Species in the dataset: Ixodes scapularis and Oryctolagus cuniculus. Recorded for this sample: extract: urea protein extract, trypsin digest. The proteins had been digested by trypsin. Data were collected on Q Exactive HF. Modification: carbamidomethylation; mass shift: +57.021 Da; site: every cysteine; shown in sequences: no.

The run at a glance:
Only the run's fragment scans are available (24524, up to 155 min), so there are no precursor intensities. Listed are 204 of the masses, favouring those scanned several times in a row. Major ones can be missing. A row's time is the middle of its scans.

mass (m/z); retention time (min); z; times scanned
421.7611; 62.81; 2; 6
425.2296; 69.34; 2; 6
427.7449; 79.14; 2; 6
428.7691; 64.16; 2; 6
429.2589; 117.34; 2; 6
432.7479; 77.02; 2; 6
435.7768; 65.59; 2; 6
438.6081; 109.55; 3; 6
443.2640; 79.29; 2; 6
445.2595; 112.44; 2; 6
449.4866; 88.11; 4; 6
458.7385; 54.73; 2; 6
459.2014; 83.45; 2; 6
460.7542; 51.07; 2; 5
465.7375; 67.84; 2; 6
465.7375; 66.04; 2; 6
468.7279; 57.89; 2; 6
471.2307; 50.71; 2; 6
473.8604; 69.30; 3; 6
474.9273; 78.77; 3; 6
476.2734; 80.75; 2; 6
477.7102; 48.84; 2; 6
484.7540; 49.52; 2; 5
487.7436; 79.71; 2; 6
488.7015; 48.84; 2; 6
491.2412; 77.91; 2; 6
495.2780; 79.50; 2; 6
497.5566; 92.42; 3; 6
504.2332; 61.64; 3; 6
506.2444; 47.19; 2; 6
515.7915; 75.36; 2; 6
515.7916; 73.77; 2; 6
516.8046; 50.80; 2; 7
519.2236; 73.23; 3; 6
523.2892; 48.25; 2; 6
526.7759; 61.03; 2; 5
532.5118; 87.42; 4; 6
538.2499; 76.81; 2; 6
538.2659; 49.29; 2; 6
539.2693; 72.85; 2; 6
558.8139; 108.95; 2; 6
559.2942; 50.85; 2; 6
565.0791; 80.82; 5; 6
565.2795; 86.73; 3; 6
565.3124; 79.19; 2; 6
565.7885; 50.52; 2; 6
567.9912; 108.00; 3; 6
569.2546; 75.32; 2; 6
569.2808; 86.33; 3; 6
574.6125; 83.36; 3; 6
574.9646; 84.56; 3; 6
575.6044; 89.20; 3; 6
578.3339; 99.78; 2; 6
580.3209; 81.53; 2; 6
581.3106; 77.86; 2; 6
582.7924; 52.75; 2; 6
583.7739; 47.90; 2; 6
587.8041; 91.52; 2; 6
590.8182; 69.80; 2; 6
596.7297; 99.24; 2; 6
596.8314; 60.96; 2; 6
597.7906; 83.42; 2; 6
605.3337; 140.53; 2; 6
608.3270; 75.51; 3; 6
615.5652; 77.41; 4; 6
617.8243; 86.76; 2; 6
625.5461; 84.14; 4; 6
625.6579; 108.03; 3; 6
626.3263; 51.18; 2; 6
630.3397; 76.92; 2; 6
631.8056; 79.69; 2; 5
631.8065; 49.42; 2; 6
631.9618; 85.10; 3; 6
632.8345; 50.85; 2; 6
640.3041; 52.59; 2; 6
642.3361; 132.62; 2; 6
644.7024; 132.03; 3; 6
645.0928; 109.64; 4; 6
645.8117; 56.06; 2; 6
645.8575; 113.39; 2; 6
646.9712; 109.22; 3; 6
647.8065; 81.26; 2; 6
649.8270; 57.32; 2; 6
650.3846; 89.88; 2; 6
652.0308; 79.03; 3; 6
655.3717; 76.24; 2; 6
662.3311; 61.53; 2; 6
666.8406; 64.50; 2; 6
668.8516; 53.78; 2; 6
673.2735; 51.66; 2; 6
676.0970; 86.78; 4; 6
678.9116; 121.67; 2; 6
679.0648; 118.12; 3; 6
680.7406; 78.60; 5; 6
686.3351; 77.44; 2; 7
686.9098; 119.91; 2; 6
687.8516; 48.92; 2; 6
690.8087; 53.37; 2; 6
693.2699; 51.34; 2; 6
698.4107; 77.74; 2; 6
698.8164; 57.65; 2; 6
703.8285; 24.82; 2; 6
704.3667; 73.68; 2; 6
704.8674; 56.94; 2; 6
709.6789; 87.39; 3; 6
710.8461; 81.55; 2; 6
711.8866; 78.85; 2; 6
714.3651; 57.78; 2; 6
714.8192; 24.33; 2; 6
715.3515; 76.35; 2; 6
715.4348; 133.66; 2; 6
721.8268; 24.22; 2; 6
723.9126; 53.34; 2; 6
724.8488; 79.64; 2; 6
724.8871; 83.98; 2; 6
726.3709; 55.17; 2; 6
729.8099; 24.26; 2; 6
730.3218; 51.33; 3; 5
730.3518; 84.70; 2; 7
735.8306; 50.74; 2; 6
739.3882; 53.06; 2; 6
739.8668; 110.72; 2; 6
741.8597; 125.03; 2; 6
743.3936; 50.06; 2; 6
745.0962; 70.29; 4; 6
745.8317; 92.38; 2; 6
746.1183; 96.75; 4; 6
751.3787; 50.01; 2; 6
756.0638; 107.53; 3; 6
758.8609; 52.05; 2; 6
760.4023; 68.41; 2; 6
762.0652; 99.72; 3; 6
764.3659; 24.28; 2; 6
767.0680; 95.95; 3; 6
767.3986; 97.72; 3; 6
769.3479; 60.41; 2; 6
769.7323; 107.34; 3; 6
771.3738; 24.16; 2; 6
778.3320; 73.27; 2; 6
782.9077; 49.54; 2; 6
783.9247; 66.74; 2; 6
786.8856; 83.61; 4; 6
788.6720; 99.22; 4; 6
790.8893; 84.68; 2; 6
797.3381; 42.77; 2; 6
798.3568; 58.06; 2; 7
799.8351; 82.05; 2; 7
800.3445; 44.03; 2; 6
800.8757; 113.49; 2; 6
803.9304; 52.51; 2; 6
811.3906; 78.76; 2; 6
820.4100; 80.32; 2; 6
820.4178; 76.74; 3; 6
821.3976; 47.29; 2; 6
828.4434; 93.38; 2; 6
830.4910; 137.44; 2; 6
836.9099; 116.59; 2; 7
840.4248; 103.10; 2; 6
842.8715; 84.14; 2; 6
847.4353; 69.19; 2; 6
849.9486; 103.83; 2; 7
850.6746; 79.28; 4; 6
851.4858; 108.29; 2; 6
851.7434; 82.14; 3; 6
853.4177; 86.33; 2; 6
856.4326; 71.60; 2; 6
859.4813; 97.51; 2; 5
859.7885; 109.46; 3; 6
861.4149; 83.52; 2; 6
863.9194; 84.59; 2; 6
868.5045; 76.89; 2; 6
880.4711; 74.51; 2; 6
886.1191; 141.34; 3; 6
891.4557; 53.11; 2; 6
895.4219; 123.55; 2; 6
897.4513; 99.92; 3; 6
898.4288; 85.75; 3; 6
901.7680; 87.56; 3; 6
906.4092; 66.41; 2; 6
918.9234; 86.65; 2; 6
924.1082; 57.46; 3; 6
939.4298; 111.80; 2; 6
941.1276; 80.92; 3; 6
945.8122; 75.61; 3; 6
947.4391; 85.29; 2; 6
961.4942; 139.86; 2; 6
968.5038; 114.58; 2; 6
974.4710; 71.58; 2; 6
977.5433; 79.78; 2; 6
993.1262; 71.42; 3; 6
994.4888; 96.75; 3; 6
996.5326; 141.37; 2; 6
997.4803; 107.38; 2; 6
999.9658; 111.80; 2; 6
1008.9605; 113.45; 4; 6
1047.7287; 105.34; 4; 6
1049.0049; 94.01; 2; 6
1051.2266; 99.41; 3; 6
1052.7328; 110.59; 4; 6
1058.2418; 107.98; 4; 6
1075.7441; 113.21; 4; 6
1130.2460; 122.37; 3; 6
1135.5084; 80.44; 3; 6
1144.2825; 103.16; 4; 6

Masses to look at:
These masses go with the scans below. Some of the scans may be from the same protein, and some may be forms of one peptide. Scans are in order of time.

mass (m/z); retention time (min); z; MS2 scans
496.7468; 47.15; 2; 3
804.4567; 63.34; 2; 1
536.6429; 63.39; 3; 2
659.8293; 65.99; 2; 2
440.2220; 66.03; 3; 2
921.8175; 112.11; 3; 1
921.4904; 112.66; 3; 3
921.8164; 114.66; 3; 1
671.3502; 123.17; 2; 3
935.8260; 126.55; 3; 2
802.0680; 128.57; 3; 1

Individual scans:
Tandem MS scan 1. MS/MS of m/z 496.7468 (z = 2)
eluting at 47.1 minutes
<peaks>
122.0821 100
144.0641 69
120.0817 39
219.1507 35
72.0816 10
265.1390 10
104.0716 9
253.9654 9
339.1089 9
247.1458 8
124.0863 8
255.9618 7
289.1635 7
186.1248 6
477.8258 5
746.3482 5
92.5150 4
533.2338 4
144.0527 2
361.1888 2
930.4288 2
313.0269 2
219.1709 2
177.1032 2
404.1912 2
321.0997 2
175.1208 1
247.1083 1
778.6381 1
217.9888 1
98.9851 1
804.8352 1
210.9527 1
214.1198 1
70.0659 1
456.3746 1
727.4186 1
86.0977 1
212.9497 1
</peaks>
Explained peaks:
mz,ion
175.1208,y1
289.1635,y2
404.1912,y3
533.2338,y4
746.3482,y6
247.1458,b2
361.1888,b3
219.1507,a2
72.0816,imm. V
120.0817,imm. F
Candidate: FVNVEDNR
ID confidence: high, 99%
Close rivals: none close
Source protein: Secreted protein, putative (8033134, B7PY91)

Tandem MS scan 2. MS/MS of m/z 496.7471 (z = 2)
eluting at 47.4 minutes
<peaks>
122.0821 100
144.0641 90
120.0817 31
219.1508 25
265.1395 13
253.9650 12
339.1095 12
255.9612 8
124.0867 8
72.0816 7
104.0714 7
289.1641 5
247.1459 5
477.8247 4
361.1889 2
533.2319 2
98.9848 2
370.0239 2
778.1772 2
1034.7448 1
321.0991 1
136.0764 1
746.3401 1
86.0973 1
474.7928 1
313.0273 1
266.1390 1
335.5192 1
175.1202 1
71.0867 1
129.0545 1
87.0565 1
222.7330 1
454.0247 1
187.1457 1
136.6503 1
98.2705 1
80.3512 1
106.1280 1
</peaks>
The same precursor as scan 1 and at about the same time. Recurring here: that scan's b2, b3, y1, y2, y4 and y6.
Explained peaks:
mz,ion
175.1202,y1
289.1641,y2
533.2319,y4
746.3401,y6
247.1459,b2
361.1889,b3
219.1508,a2
72.0816,imm. V
87.0565,imm. N
120.0817,imm. F
Candidate: FVNVEDNR
ID confidence: high, 98%
Close rivals: none close
Source protein: Secreted protein, putative (8033134, B7PY91)

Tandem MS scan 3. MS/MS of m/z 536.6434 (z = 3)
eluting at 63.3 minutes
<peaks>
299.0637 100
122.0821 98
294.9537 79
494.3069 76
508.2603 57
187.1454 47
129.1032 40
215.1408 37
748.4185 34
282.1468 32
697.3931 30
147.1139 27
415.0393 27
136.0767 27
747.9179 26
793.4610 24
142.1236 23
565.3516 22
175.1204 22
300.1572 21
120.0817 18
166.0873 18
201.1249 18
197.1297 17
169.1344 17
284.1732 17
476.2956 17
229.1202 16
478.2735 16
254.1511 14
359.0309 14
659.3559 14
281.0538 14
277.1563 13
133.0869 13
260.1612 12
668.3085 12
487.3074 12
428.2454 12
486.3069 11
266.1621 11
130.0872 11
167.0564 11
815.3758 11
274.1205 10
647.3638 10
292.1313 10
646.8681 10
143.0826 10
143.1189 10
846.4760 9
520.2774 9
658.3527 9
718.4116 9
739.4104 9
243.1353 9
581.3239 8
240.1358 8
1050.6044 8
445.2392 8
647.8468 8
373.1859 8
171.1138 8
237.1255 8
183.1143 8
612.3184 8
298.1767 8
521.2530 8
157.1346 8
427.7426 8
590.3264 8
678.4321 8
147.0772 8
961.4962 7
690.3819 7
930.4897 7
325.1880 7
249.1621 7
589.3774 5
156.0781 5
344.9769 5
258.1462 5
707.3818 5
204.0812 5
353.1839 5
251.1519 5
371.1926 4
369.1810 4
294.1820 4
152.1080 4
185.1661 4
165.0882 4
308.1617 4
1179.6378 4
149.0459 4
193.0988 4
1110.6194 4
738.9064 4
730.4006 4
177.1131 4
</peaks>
Explained peaks:
mz,ion
147.1139,y1
284.1732,y2
494.3069,y4
565.3516,y5
678.4321,y6
793.4610,y7
1050.6044,y9
1179.6378,y10
590.3264,y10^2
646.8681,y11^2
697.3931,y12^2
747.9179,y13^2
215.1408,b2
930.4897,b8
129.1032,y1-18
130.0872,y1-17
266.1621,y2-18
581.3239,y10-18^2
738.9064,y13-18^2
739.4104,y13-17^2
197.1297,b2-18
298.1767,b3-18
187.1454,a2
300.1572,int(DIA)
647.3638,y11^2+i
748.4185,y13^2+i
Candidate: ITTLEEKDIAPLHK
ID confidence: high, 99%
Close rivals: none close
Source protein: Secreted protein, putative (8033134, B7PY91)

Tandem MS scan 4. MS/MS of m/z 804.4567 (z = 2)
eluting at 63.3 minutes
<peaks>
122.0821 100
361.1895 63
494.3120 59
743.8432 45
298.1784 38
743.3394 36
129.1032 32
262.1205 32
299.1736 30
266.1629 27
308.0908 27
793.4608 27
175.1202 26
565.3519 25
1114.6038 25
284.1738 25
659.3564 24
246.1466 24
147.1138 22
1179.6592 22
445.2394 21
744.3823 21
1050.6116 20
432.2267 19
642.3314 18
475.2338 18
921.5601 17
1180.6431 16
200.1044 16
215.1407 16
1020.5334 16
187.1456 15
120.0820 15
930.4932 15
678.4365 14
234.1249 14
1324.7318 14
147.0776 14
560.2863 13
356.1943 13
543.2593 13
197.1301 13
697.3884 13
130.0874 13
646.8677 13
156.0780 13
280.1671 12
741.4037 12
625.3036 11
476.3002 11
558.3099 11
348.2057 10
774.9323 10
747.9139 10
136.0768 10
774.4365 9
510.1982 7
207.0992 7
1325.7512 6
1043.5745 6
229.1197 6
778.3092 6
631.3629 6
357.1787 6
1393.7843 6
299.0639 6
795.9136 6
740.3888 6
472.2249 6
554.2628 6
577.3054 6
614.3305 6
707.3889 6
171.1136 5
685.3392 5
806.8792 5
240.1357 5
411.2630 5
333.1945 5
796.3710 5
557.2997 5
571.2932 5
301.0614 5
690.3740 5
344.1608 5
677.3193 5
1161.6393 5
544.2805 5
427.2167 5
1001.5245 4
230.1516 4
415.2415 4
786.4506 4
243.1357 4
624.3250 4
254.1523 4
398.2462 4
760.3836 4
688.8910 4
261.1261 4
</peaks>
Same neutral mass as scan 3, at another charge and at about the same time. Recurring here: that scan's y5, y6, y7, y9, y10, y11^2, y12^2 and y13^2.
Explained peaks:
mz,ion
147.1138,y1
284.1738,y2
494.3120,y4
565.3519,y5
678.4365,y6
793.4608,y7
921.5601,y8
1050.6116,y9
1179.6592,y10
646.8677,y11^2
1393.7843,y12
697.3884,y12^2
747.9139,y13^2
215.1407,b2
558.3099,b5
930.4932,b8
1043.5745,b9
1114.6038,b10
1324.7318,b12
129.1032,y1-18
130.0874,y1-17
266.1629,y2-18
476.3002,y4-18
1161.6393,y10-18
688.8910,y12-17^2
197.1301,b2-18
298.1784,b3-18
411.2630,b4-18
187.1456,a2
348.2057,int(PLH)
Candidate: ITTLEEKDIAPLHK
ID confidence: high, 99%
Close rivals: none close
Source protein: Secreted protein, putative (8033134, B7PY91)

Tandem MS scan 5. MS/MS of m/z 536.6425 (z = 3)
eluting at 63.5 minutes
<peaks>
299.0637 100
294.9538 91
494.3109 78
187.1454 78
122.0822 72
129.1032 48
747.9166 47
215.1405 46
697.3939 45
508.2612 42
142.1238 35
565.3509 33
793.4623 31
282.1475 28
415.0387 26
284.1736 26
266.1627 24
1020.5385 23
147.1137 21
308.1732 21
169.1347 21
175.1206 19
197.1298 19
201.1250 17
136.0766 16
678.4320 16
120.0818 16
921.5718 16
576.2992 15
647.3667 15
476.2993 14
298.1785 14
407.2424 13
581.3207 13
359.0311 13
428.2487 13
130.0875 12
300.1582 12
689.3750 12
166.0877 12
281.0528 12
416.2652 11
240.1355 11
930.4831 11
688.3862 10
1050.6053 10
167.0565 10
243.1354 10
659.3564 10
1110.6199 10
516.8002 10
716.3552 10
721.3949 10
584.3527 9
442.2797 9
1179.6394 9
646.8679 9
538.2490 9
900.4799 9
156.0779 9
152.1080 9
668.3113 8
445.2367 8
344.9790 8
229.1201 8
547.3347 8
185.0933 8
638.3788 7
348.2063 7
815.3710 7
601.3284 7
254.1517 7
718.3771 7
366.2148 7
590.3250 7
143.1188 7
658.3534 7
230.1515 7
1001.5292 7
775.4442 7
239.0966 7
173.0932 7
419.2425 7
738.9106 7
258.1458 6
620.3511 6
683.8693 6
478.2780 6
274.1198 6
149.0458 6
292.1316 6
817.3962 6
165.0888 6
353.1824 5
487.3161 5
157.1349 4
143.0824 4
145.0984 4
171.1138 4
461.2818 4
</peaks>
The same precursor as scan 3 and at about the same time. Shared peaks include scan 3's y6, y7, y9, y10, y10^2, y11^2, y12^2 and y13^2.
Explained peaks:
mz,ion
147.1137,y1
284.1736,y2
494.3109,y4
565.3509,y5
678.4320,y6
793.4623,y7
461.2818,y8^2
1050.6053,y9
1179.6394,y10
590.3250,y10^2
646.8679,y11^2
697.3939,y12^2
747.9166,y13^2
215.1405,b2
930.4831,b8
129.1032,y1-18
130.0875,y1-17
266.1627,y2-18
476.2993,y4-18
775.4442,y7-18
516.8002,y9-18^2
581.3207,y10-18^2
688.3862,y12-18^2
738.9106,y13-18^2
197.1298,b2-18
298.1785,b3-18
187.1454,a2
300.1582,int(DIA)
348.2063,int(PLH)
419.2425,int(APLH)
Candidate: ITTLEEKDIAPLHK
ID confidence: high, 99%
Close rivals: none close
Source protein: Secreted protein, putative (8033134, B7PY91)

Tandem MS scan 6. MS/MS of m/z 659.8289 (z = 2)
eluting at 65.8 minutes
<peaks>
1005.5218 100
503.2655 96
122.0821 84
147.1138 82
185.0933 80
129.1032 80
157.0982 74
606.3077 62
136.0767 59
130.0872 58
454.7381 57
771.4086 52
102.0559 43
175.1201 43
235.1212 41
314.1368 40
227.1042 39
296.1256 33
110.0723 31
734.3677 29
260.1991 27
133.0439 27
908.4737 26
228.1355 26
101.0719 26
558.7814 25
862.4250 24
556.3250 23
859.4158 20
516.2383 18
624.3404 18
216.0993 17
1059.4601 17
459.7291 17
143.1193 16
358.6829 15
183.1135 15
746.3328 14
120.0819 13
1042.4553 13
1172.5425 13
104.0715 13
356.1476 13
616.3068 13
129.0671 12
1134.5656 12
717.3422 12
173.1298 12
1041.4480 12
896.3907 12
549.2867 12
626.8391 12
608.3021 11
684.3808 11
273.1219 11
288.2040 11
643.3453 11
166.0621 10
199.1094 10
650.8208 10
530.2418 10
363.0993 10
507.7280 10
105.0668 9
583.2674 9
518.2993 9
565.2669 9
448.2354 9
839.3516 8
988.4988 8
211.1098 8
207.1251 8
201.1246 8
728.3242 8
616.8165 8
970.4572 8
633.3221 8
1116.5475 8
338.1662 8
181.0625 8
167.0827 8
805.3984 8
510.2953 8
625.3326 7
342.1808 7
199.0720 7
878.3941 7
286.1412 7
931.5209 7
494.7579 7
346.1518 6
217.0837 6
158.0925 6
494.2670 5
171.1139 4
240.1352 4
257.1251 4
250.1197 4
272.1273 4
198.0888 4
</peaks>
Explained peaks:
mz,ion
147.1138,y1
260.1991,y2
510.2953,y4
624.3404,y5
771.4086,y6
908.4737,y7
454.7381,y7^2
1005.5218,y8
503.2655,y8^2
1134.5656,y9
616.3068,y10^2
185.0933,b2
314.1368,b3
896.3907,b8
1059.4601,b9
1172.5425,b10
129.1032,y1-18
130.0872,y1-17
988.4988,y8-17
1116.5475,y9-18
558.7814,y9-18^2
167.0827,b2-18
296.1256,b3-18
530.2418,b5-18
1041.4480,b9-18
157.0982,a2
286.1412,a3
650.8208,p-18^2
199.1094,int(PE-28)
207.1251,int(PH-28)
227.1042,int(PE)
235.1212,int(PH)
583.2674,int(PHFNS)
746.3328,int(PHFNSY)
102.0559,imm. E
110.0723,imm. H
120.0819,imm. F
136.0767,imm. Y
1042.4553,b9-18+i
Candidate: SPEPHFNSYIK
ID confidence: high, 99%
Close rivals: none close
Source protein: Secreted protein, putative (8033134, B7PY91)
Further peaks fit a co-eluting peptide: LNNPEESISQGAQGTCIR, charge 3, m/z 658.65; its peaks: y1 175.1201, b2 228.1355, y2 288.2040, b3 342.1808, y3 448.2354, y4 549.2867, y5 606.3077, y6 734.3677, y7 805.3984, y8 862.4250

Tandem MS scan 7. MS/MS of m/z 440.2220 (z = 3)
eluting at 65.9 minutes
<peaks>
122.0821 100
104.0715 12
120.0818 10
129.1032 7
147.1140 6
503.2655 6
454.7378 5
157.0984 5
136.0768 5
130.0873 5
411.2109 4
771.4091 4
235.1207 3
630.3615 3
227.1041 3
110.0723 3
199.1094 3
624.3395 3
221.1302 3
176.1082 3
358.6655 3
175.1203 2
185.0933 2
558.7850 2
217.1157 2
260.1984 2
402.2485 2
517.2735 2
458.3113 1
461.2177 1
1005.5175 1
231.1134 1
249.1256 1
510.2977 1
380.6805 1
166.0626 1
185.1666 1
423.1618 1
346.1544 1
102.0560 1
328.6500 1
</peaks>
Same neutral mass as scan 6, in a different charge state and at about the same time. Shared peaks include scan 6's y1, y2, y4, y5, y6, y7^2, y8 and y8^2.
Explained peaks:
mz,ion
147.1140,y1
260.1984,y2
510.2977,y4
624.3395,y5
771.4091,y6
454.7378,y7^2
1005.5175,y8
503.2655,y8^2
411.2109,y10^3
185.0933,b2
129.1032,y1-18
130.0873,y1-17
558.7850,y9-18^2
157.0984,a2
461.2177,int(PEPH)
102.0560,imm. E
110.0723,imm. H
120.0818,imm. F
136.0768,imm. Y
Candidate: SPEPHFNSYIK
ID confidence: high, 99%
Close rivals: none close
Source protein: Secreted protein, putative (8033134, B7PY91)

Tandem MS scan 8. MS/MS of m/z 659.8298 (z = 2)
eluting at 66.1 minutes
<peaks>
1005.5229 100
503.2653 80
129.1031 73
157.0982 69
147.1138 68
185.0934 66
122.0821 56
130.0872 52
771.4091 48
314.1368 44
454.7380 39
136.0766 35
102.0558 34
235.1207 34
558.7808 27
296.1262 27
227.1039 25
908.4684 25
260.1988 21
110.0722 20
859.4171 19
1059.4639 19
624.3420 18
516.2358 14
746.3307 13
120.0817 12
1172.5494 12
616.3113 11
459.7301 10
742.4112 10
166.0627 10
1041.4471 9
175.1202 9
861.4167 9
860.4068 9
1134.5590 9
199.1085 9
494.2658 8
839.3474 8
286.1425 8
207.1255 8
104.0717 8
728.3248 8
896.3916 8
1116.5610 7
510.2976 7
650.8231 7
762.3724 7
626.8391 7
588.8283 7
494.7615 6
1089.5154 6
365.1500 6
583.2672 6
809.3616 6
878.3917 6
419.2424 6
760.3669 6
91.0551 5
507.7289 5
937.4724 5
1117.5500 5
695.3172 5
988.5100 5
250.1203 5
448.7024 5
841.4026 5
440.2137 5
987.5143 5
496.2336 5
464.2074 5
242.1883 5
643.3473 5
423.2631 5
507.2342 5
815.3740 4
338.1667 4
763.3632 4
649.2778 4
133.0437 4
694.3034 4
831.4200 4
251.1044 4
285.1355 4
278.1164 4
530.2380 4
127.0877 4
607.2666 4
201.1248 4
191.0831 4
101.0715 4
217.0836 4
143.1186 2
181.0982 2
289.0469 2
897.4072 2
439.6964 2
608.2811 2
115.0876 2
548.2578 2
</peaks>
The same neutral mass as scan 7, at another charge and at about the same time. Recurring here: scan 7's y1, y2, y4, y5, y6, y7^2, y8 and y8^2.
Explained peaks:
mz,ion
147.1138,y1
260.1988,y2
423.2631,y3
510.2976,y4
624.3420,y5
771.4091,y6
908.4684,y7
454.7380,y7^2
1005.5229,y8
503.2653,y8^2
1134.5590,y9
616.3113,y10^2
185.0934,b2
314.1368,b3
695.3172,b6
809.3616,b7
896.3916,b8
448.7024,b8^2
1059.4639,b9
530.2380,b9^2
1172.5494,b10
129.1031,y1-18
130.0872,y1-17
242.1883,y2-18
987.5143,y8-18
1116.5610,y9-18
1117.5500,y9-17
558.7808,y9-18^2
296.1262,b3-18
878.3917,b8-18
439.6964,b8-18^2
1041.4471,b9-18
157.0982,a2
286.1425,a3
650.8231,p-18^2
199.1085,int(PE-28)
207.1255,int(PH-28)
227.1039,int(PE)
235.1207,int(PH)
251.1044,int(SY)
285.1355,int(HF)
365.1500,int(NSY)
496.2336,int(PHFN)
583.2672,int(PHFNS)
746.3307,int(PHFNSY)
102.0558,imm. E
110.0722,imm. H
120.0817,imm. F
136.0766,imm. Y
988.5100,y8-18+i
Candidate: SPEPHFNSYIK
ID confidence: high, 99%
Close rivals: none close
Source protein: Secreted protein, putative (8033134, B7PY91)

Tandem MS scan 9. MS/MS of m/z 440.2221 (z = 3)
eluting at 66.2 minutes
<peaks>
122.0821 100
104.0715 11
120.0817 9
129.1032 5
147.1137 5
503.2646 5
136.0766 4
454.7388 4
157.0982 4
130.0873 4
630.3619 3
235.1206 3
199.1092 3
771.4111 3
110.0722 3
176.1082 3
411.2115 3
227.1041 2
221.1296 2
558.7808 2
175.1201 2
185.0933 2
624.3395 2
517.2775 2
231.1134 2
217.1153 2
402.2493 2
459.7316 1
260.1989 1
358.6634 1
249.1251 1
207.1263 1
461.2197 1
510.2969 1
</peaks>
The same precursor as scan 7 and at about the same time. The peaks in common include that scan's y1, y2, y4, y5, y6, y7^2, y8^2 and y10^3.
Explained peaks:
mz,ion
147.1137,y1
260.1989,y2
510.2969,y4
624.3395,y5
771.4111,y6
454.7388,y7^2
503.2646,y8^2
411.2115,y10^3
185.0933,b2
129.1032,y1-18
130.0873,y1-17
558.7808,y9-18^2
157.0982,a2
461.2197,int(PEPH)
110.0722,imm. H
120.0817,imm. F
136.0766,imm. Y
Candidate: SPEPHFNSYIK
ID confidence: high, 99%
Close rivals: none close
Source protein: Secreted protein, putative (8033134, B7PY91)

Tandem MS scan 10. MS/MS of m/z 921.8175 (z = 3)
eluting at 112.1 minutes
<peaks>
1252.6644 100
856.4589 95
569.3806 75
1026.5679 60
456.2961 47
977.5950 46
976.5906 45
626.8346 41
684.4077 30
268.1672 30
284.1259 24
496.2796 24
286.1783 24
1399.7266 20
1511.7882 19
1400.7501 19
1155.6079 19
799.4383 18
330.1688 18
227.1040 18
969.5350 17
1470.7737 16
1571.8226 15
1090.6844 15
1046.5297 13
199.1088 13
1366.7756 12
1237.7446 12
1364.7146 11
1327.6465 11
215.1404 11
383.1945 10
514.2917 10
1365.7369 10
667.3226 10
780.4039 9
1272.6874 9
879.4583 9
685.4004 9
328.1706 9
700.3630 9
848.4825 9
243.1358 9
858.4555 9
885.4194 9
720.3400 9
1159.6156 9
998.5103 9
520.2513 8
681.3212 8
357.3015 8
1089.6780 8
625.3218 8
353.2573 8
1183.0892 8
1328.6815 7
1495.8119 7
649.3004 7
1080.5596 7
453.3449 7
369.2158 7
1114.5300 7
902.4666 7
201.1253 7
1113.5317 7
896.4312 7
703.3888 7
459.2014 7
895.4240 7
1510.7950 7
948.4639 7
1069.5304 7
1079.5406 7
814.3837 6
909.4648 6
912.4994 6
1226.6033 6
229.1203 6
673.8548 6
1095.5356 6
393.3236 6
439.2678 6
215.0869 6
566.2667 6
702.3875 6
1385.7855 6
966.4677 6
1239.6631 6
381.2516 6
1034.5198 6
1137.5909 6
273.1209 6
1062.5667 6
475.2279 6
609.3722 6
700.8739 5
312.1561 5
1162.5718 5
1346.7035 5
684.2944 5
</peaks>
Explained peaks:
mz,ion
456.2961,y4
569.3806,y5
684.4077,y6
799.4383,y7
856.4589,y8
969.5350,y9
1026.5679,y10
1155.6079,y11
1252.6644,y12
626.8346,y12^2
1399.7266,y13
700.3630,y13^2
1470.7737,y14
1571.8226,y15
1183.0892,y22^2
286.1783,b3
514.2917,b5
1079.5406,b10
1364.7146,b13
1511.7882,b14
439.2678,y4-17
1137.5909,y11-18
902.4666,y17-18^2
268.1672,b3-18
381.2516,b4-18
496.2796,b5-18
609.3722,b6-18
1346.7035,b13-18
673.8548,b13-18^2
199.1088,int(PE-28)
201.1253,int(LD-28)
215.1404,int(TL)
227.1040,int(PE)
229.1203,int(LD)
284.1259,int(PEG)
312.1561,int(TLD-18)
330.1688,int(TLD)
Candidate: LATLDLAEN(deam)HLTAFPEGLGDDLPALR
ID confidence: fairly high, 95%
Close rivals: none close
Source protein: Secreted protein, putative (8033134, B7PY91)

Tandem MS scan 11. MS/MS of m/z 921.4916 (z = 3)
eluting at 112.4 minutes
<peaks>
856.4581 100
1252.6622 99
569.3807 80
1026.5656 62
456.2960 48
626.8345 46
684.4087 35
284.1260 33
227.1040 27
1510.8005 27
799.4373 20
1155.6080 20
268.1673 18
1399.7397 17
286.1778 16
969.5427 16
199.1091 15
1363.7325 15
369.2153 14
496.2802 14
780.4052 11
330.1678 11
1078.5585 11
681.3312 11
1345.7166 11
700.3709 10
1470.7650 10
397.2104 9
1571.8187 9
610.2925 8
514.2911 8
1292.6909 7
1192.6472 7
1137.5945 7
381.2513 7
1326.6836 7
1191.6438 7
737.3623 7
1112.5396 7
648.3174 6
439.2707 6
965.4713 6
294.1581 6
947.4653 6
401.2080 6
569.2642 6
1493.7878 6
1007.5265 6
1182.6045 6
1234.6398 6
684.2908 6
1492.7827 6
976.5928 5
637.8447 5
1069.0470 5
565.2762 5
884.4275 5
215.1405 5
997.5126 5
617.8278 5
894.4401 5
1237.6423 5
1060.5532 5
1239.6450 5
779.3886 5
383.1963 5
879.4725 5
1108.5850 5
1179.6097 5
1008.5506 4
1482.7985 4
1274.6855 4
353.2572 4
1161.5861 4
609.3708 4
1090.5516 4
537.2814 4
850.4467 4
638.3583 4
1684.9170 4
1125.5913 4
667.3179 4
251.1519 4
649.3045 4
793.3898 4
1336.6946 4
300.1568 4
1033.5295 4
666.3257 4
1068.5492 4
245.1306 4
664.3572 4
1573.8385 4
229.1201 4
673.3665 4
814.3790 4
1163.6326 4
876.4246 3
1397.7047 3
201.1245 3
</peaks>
Relative to scan 10, this peptide measures about 0.98 Da lighter. The peaks in common include that scan's y10, y11, y12, y12^2, y13, y13^2, y14 and y15. Shifted by that mass, divided by the ion's charge: scan 10's b10 to 1078.5585, b13 to 1363.7325, b14 to 1510.8005, y22^2 to 1182.6045.
Explained peaks:
mz,ion
456.2960,y4
569.3807,y5
684.4087,y6
799.4373,y7
856.4581,y8
969.5427,y9
1026.5656,y10
1155.6080,y11
1252.6622,y12
626.8345,y12^2
1399.7397,y13
700.3709,y13^2
1470.7650,y14
1571.8187,y15
1684.9170,y16
1068.5492,y20^2
1182.6045,y22^2
286.1778,b3
514.2911,b5
1078.5585,b10
1191.6438,b11
1292.6909,b12
1363.7325,b13
1510.8005,b14
439.2707,y4-17
1008.5506,y10-18
1137.5945,y11-18
617.8278,y12-18^2
268.1673,b3-18
381.2513,b4-18
496.2802,b5-18
609.3708,b6-18
1060.5532,b10-18
1274.6855,b12-18
637.8447,b12-18^2
1345.7166,b13-18
673.3665,b13-18^2
1492.7827,b14-18
1482.7985,a14
199.1091,int(PE-28)
201.1245,int(LD-28)
215.1405,int(TL)
227.1040,int(PE)
229.1201,int(LD)
245.1306,int(FP)
251.1519,int(HL)
284.1260,int(PEG)
300.1568,int(DLA)
330.1678,int(TLD)
397.2104,int(PEGL)
401.2080,int(ATLD)
569.2642,int(PEGLGD)
1069.0470,y20^2+i
1192.6472,b11+i
1493.7878,b14-18+i
Candidate: LATLDLAENHLTAFPEGLGDDLPALR
ID confidence: high, 99%
Close rivals: none close
Source protein: Secreted protein, putative (8033134, B7PY91)

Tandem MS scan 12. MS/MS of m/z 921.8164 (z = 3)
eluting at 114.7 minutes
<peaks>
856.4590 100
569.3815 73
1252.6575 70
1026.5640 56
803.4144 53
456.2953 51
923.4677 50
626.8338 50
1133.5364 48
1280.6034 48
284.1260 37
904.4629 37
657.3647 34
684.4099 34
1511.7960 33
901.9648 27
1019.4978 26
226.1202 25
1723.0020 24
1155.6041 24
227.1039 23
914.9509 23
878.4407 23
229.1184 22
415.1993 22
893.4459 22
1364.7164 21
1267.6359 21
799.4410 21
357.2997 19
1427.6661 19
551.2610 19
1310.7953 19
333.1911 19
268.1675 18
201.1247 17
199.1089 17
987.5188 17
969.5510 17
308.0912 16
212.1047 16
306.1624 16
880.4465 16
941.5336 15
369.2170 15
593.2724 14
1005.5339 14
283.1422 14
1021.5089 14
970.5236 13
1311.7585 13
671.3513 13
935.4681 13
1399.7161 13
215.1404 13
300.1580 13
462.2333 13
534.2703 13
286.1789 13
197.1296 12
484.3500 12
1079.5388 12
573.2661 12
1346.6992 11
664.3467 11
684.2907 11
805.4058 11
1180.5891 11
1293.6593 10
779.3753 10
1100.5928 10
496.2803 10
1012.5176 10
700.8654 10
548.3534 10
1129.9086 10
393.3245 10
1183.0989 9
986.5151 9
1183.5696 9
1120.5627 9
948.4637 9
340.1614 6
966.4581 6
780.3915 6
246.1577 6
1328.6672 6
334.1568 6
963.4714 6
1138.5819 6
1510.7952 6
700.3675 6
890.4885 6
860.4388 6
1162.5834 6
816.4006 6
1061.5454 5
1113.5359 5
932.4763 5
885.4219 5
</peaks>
The same precursor as scan 10, but 3 min later. Shared peaks include that scan's y9, y10, y11, y12, y12^2, y13, y13^2 and y22^2.
Explained peaks:
mz,ion
456.2953,y4
569.3815,y5
684.4099,y6
799.4410,y7
856.4590,y8
969.5510,y9
1026.5640,y10
1155.6041,y11
1252.6575,y12
626.8338,y12^2
1399.7161,y13
700.3675,y13^2
1183.0989,y22^2
286.1789,b3
1079.5388,b10
1293.6593,b12
1364.7164,b13
1511.7960,b14
1138.5819,y11-17
268.1675,b3-18
496.2803,b5-18
1061.5454,b10-18
1346.6992,b13-18
860.4388,b16-18^2
284.1260,int(PEG)
300.1580,int(DLA)
Candidate: LATLDLAEN(deam)HLTAFPEGLGDDLPALR
ID confidence: fairly high, 90%
Close rivals: none close
Source protein: Secreted protein, putative (8033134, B7PY91)

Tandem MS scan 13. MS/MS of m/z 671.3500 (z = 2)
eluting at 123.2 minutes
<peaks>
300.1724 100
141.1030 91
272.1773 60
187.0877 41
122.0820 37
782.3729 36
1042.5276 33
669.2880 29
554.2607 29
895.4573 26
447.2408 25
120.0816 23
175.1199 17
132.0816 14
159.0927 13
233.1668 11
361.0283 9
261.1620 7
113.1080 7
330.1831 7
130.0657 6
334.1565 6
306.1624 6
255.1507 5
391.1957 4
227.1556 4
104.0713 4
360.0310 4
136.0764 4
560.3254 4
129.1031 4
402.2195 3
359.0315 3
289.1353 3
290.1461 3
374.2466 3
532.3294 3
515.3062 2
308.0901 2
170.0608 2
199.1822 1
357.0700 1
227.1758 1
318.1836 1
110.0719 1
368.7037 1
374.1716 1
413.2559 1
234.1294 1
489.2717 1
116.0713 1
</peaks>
Explained peaks:
mz,ion
175.1199,y1
290.1461,y2
391.1957,y3
554.2607,y4
669.2880,y5
782.3729,y6
895.4573,y7
1042.5276,y8
300.1724,b2
447.2408,b3
560.3254,b4
374.1716,y3-17
272.1773,a2
532.3294,a4
199.1822,int(LL-28)
227.1758,int(LL)
233.1668,int(FL-28)
261.1620,int(FL)
306.1624,int(WF-28)
334.1565,int(WF)
374.2466,int(FLL)
489.2717,int(FLLD)
120.0816,imm. F
136.0764,imm. Y
159.0927,imm. W
Candidate: LWFLLDYTDR
ID confidence: high, 99%
Close rivals: none close
Source protein: Secreted protein, putative (8033134, B7PY91)

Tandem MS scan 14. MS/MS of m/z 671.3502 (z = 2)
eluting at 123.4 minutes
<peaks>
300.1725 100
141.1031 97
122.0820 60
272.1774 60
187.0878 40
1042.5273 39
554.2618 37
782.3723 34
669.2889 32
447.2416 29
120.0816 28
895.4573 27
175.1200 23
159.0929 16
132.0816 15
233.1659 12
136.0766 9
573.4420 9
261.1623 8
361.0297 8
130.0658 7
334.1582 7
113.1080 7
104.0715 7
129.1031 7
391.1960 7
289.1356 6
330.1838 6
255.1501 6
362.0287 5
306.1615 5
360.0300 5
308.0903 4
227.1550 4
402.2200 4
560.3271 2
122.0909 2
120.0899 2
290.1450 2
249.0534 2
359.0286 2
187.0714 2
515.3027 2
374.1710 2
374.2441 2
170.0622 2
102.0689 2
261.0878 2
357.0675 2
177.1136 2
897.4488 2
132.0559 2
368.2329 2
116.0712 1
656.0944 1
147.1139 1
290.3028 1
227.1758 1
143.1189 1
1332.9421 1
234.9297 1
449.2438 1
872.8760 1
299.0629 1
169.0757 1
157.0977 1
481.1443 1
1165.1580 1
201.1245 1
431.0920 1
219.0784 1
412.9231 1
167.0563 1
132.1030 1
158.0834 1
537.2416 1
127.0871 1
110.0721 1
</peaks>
The same precursor as scan 13 and at about the same time. Recurring here: scan 13's y1, y2, y3, y4, y5, y6, y7 and y8.
Explained peaks:
mz,ion
175.1200,y1
290.1450,y2
391.1960,y3
554.2618,y4
669.2889,y5
782.3723,y6
895.4573,y7
1042.5273,y8
300.1725,b2
447.2416,b3
560.3271,b4
374.1710,y3-17
272.1774,a2
227.1758,int(LL)
233.1659,int(FL-28)
261.1623,int(FL)
306.1615,int(WF-28)
334.1582,int(WF)
374.2441,int(FLL)
120.0816,imm. F
136.0766,imm. Y
159.0929,imm. W
Candidate: LWFLLDYTDR
ID confidence: high, 99%
Close rivals: none close
Source protein: Secreted protein, putative (8033134, B7PY91)

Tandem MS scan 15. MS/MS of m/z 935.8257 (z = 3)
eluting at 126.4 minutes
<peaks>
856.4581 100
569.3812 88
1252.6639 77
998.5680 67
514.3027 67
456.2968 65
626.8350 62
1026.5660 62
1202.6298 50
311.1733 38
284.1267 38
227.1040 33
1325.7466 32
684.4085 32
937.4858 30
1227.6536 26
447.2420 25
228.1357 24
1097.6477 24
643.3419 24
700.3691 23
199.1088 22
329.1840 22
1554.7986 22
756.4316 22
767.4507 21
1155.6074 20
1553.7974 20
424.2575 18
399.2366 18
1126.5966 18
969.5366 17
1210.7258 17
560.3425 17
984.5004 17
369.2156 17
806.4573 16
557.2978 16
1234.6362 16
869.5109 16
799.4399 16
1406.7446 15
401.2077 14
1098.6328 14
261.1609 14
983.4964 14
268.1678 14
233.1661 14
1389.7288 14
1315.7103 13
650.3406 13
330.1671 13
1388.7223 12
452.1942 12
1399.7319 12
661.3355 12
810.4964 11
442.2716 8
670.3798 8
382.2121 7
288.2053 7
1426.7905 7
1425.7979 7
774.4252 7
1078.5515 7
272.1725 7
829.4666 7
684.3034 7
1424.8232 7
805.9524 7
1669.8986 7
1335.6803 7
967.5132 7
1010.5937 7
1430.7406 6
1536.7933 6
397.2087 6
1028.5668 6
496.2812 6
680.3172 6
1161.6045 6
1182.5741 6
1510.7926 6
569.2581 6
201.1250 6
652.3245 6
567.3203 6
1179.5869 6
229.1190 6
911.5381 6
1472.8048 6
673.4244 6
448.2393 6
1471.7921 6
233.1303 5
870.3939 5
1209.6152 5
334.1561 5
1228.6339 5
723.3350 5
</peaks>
Relative to scan 11, this peptide measures about 43.00 Da heavier. The peaks in common include scan 11's y8, y9, y10, y11, y12, y12^2, y13 and y13^2. Shifted by that mass: that scan's b3 to 329.1840, b5 to 557.2978, b11 to 1234.6362, b13 to 1406.7446, b14 to 1553.7974.
Explained peaks:
mz,ion
288.2053,y2
456.2968,y4
569.3812,y5
684.4085,y6
799.4399,y7
856.4581,y8
969.5366,y9
1026.5660,y10
1155.6074,y11
1252.6639,y12
626.8350,y12^2
1399.7319,y13
700.3691,y13^2
228.1357,b2
329.1840,b3
442.2716,b4
557.2978,b5
670.3798,b6
984.5004,b9
1234.6362,b11
1406.7446,b13
1553.7974,b14
1554.7986,y15-17
311.1733,b3-18
424.2575,b4-18
1388.7223,b13-18
1536.7933,b14-17
199.1088,int(PE-28)
201.1250,int(LD-28)
227.1040,int(PE)
229.1190,int(LD)
284.1267,int(PEG)
330.1671,int(TLD)
397.2087,int(PEGL)
401.2077,int(ATLD)
452.1942,int(AENH)
569.2581,int(PEGLGD)
1389.7288,b13-18+i
Candidate: (carb)-LATLDLAENHLTAFPEGLGDDLPALR
ID confidence: fairly high, 90%
Close rivals: none close
Source protein: Secreted protein, putative (8033134, B7PY91)

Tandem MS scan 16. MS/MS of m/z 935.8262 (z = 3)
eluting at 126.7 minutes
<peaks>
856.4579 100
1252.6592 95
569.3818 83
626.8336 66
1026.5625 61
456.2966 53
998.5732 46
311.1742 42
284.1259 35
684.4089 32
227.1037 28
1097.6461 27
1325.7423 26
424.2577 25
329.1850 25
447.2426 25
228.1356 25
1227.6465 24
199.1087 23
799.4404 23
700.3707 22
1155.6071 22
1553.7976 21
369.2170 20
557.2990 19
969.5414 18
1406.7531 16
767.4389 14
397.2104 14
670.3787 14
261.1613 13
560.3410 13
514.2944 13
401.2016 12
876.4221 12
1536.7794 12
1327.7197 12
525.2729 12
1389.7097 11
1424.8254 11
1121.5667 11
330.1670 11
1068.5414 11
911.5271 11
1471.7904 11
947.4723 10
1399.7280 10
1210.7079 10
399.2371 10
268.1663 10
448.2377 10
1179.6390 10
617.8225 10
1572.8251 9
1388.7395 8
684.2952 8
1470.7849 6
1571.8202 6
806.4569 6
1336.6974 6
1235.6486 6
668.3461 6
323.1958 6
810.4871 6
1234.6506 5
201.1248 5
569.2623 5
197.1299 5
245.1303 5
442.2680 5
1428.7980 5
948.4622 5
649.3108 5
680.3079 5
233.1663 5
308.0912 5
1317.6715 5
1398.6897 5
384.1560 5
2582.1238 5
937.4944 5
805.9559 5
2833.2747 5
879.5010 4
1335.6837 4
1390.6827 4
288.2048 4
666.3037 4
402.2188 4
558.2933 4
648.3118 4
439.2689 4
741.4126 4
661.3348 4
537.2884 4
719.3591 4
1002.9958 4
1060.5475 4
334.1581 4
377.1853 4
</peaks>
The same precursor as scan 15 and at about the same time. The peaks in common include that scan's y8, y9, y10, y11, y12, y12^2, y13 and y13^2.
Explained peaks:
mz,ion
288.2048,y2
456.2966,y4
569.3818,y5
684.4089,y6
799.4404,y7
856.4579,y8
969.5414,y9
1026.5625,y10
1155.6071,y11
1252.6592,y12
626.8336,y12^2
1399.7280,y13
700.3707,y13^2
1470.7849,y14
1571.8202,y15
1068.5414,y20^2
228.1356,b2
329.1850,b3
442.2680,b4
557.2990,b5
670.3787,b6
741.4126,b7
1121.5667,b10
1234.6506,b11
617.8225,b11^2
1335.6837,b12
668.3461,b12^2
1406.7531,b13
1553.7976,b14
439.2689,y4-17
1235.6486,y12-17
311.1742,b3-18
424.2577,b4-18
1317.6715,b12-18
1388.7395,b13-18
1389.7097,b13-17
1536.7794,b14-17
199.1087,int(PE-28)
227.1037,int(PE)
245.1303,int(FP)
284.1259,int(PEG)
330.1670,int(TLD)
397.2104,int(PEGL)
569.2623,int(PEGLGD)
1336.6974,b12+i
1471.7904,y14+i
1572.8251,y15+i
Candidate: (carb)-LATLDLAENHLTAFPEGLGDDLPALR
ID confidence: fairly high, 85%
Close rivals: anything else, very low, 15%
Source protein: Secreted protein, putative (8033134, B7PY91)

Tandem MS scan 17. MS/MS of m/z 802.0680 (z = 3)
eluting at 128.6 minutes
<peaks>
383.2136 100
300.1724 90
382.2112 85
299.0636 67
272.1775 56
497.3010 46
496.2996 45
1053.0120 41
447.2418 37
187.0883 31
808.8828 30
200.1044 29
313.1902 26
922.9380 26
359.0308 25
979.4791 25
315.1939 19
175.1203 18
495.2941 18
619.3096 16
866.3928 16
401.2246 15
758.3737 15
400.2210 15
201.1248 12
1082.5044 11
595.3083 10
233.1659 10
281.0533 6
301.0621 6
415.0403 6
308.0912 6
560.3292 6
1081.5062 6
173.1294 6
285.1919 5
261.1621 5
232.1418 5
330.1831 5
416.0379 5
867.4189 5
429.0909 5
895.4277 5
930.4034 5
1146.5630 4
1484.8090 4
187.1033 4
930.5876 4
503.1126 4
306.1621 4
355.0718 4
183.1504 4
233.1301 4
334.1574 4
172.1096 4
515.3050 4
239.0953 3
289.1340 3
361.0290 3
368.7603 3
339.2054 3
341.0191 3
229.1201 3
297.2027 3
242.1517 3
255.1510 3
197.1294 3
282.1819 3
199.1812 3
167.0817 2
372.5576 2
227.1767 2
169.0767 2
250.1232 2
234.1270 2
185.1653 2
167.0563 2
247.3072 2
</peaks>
Compared with scan 14, this peptide measures about 1062.50 Da heavier. The peaks in common include scan 14's b2, b3, b4 and y1.
Explained peaks:
mz,ion
175.1203,y1
595.3083,y4
758.3737,y5
895.4277,y6
1081.5062,y7
619.3096,y8^2
808.8828,y11^2
866.3928,y12^2
922.9380,y13^2
979.4791,y14^2
1053.0120,y15^2
300.1724,b2
447.2418,b3
560.3292,b4
272.1775,a2
Candidate: LWFLLDYTDRWHYFLCR
ID confidence: high, 99%
Close rivals: none close
Source protein: Secreted protein, putative (8033134, B7PY91)

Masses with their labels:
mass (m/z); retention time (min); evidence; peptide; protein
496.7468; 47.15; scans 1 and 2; FVNVEDNR; Secreted protein, putative (B7PY91)
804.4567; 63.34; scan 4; ITTLEEKDIAPLHK; Secreted protein, putative (B7PY91)
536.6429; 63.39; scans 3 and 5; ITTLEEKDIAPLHK; Secreted protein, putative (B7PY91)
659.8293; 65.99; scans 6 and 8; SPEPHFNSYIK; Secreted protein, putative (B7PY91)
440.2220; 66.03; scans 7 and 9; SPEPHFNSYIK; Secreted protein, putative (B7PY91)
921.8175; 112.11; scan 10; LATLDLAEN(deam)HLTAFPEGLGDDLPALR; Secreted protein, putative (B7PY91)
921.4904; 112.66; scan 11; LATLDLAENHLTAFPEGLGDDLPALR; Secreted protein, putative (B7PY91)
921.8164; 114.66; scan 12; LATLDLAEN(deam)HLTAFPEGLGDDLPALR; Secreted protein, putative (B7PY91)
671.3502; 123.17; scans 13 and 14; LWFLLDYTDR; Secreted protein, putative (B7PY91)
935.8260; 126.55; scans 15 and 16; (carb)-LATLDLAENHLTAFPEGLGDDLPALR; Secreted protein, putative (B7PY91)
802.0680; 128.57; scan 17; LWFLLDYTDRWHYFLCR; Secreted protein, putative (B7PY91)

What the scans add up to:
- Scans 1, 2, 3, 4, 5, 6, 7, 8, 9, 10, 11, 12, 13, 14, 15, 16 and 17: 6 peptides of Secreted protein, putative (8033134, B7PY91). These scans cover residues 210-257 and 275-302 of its 330 residues.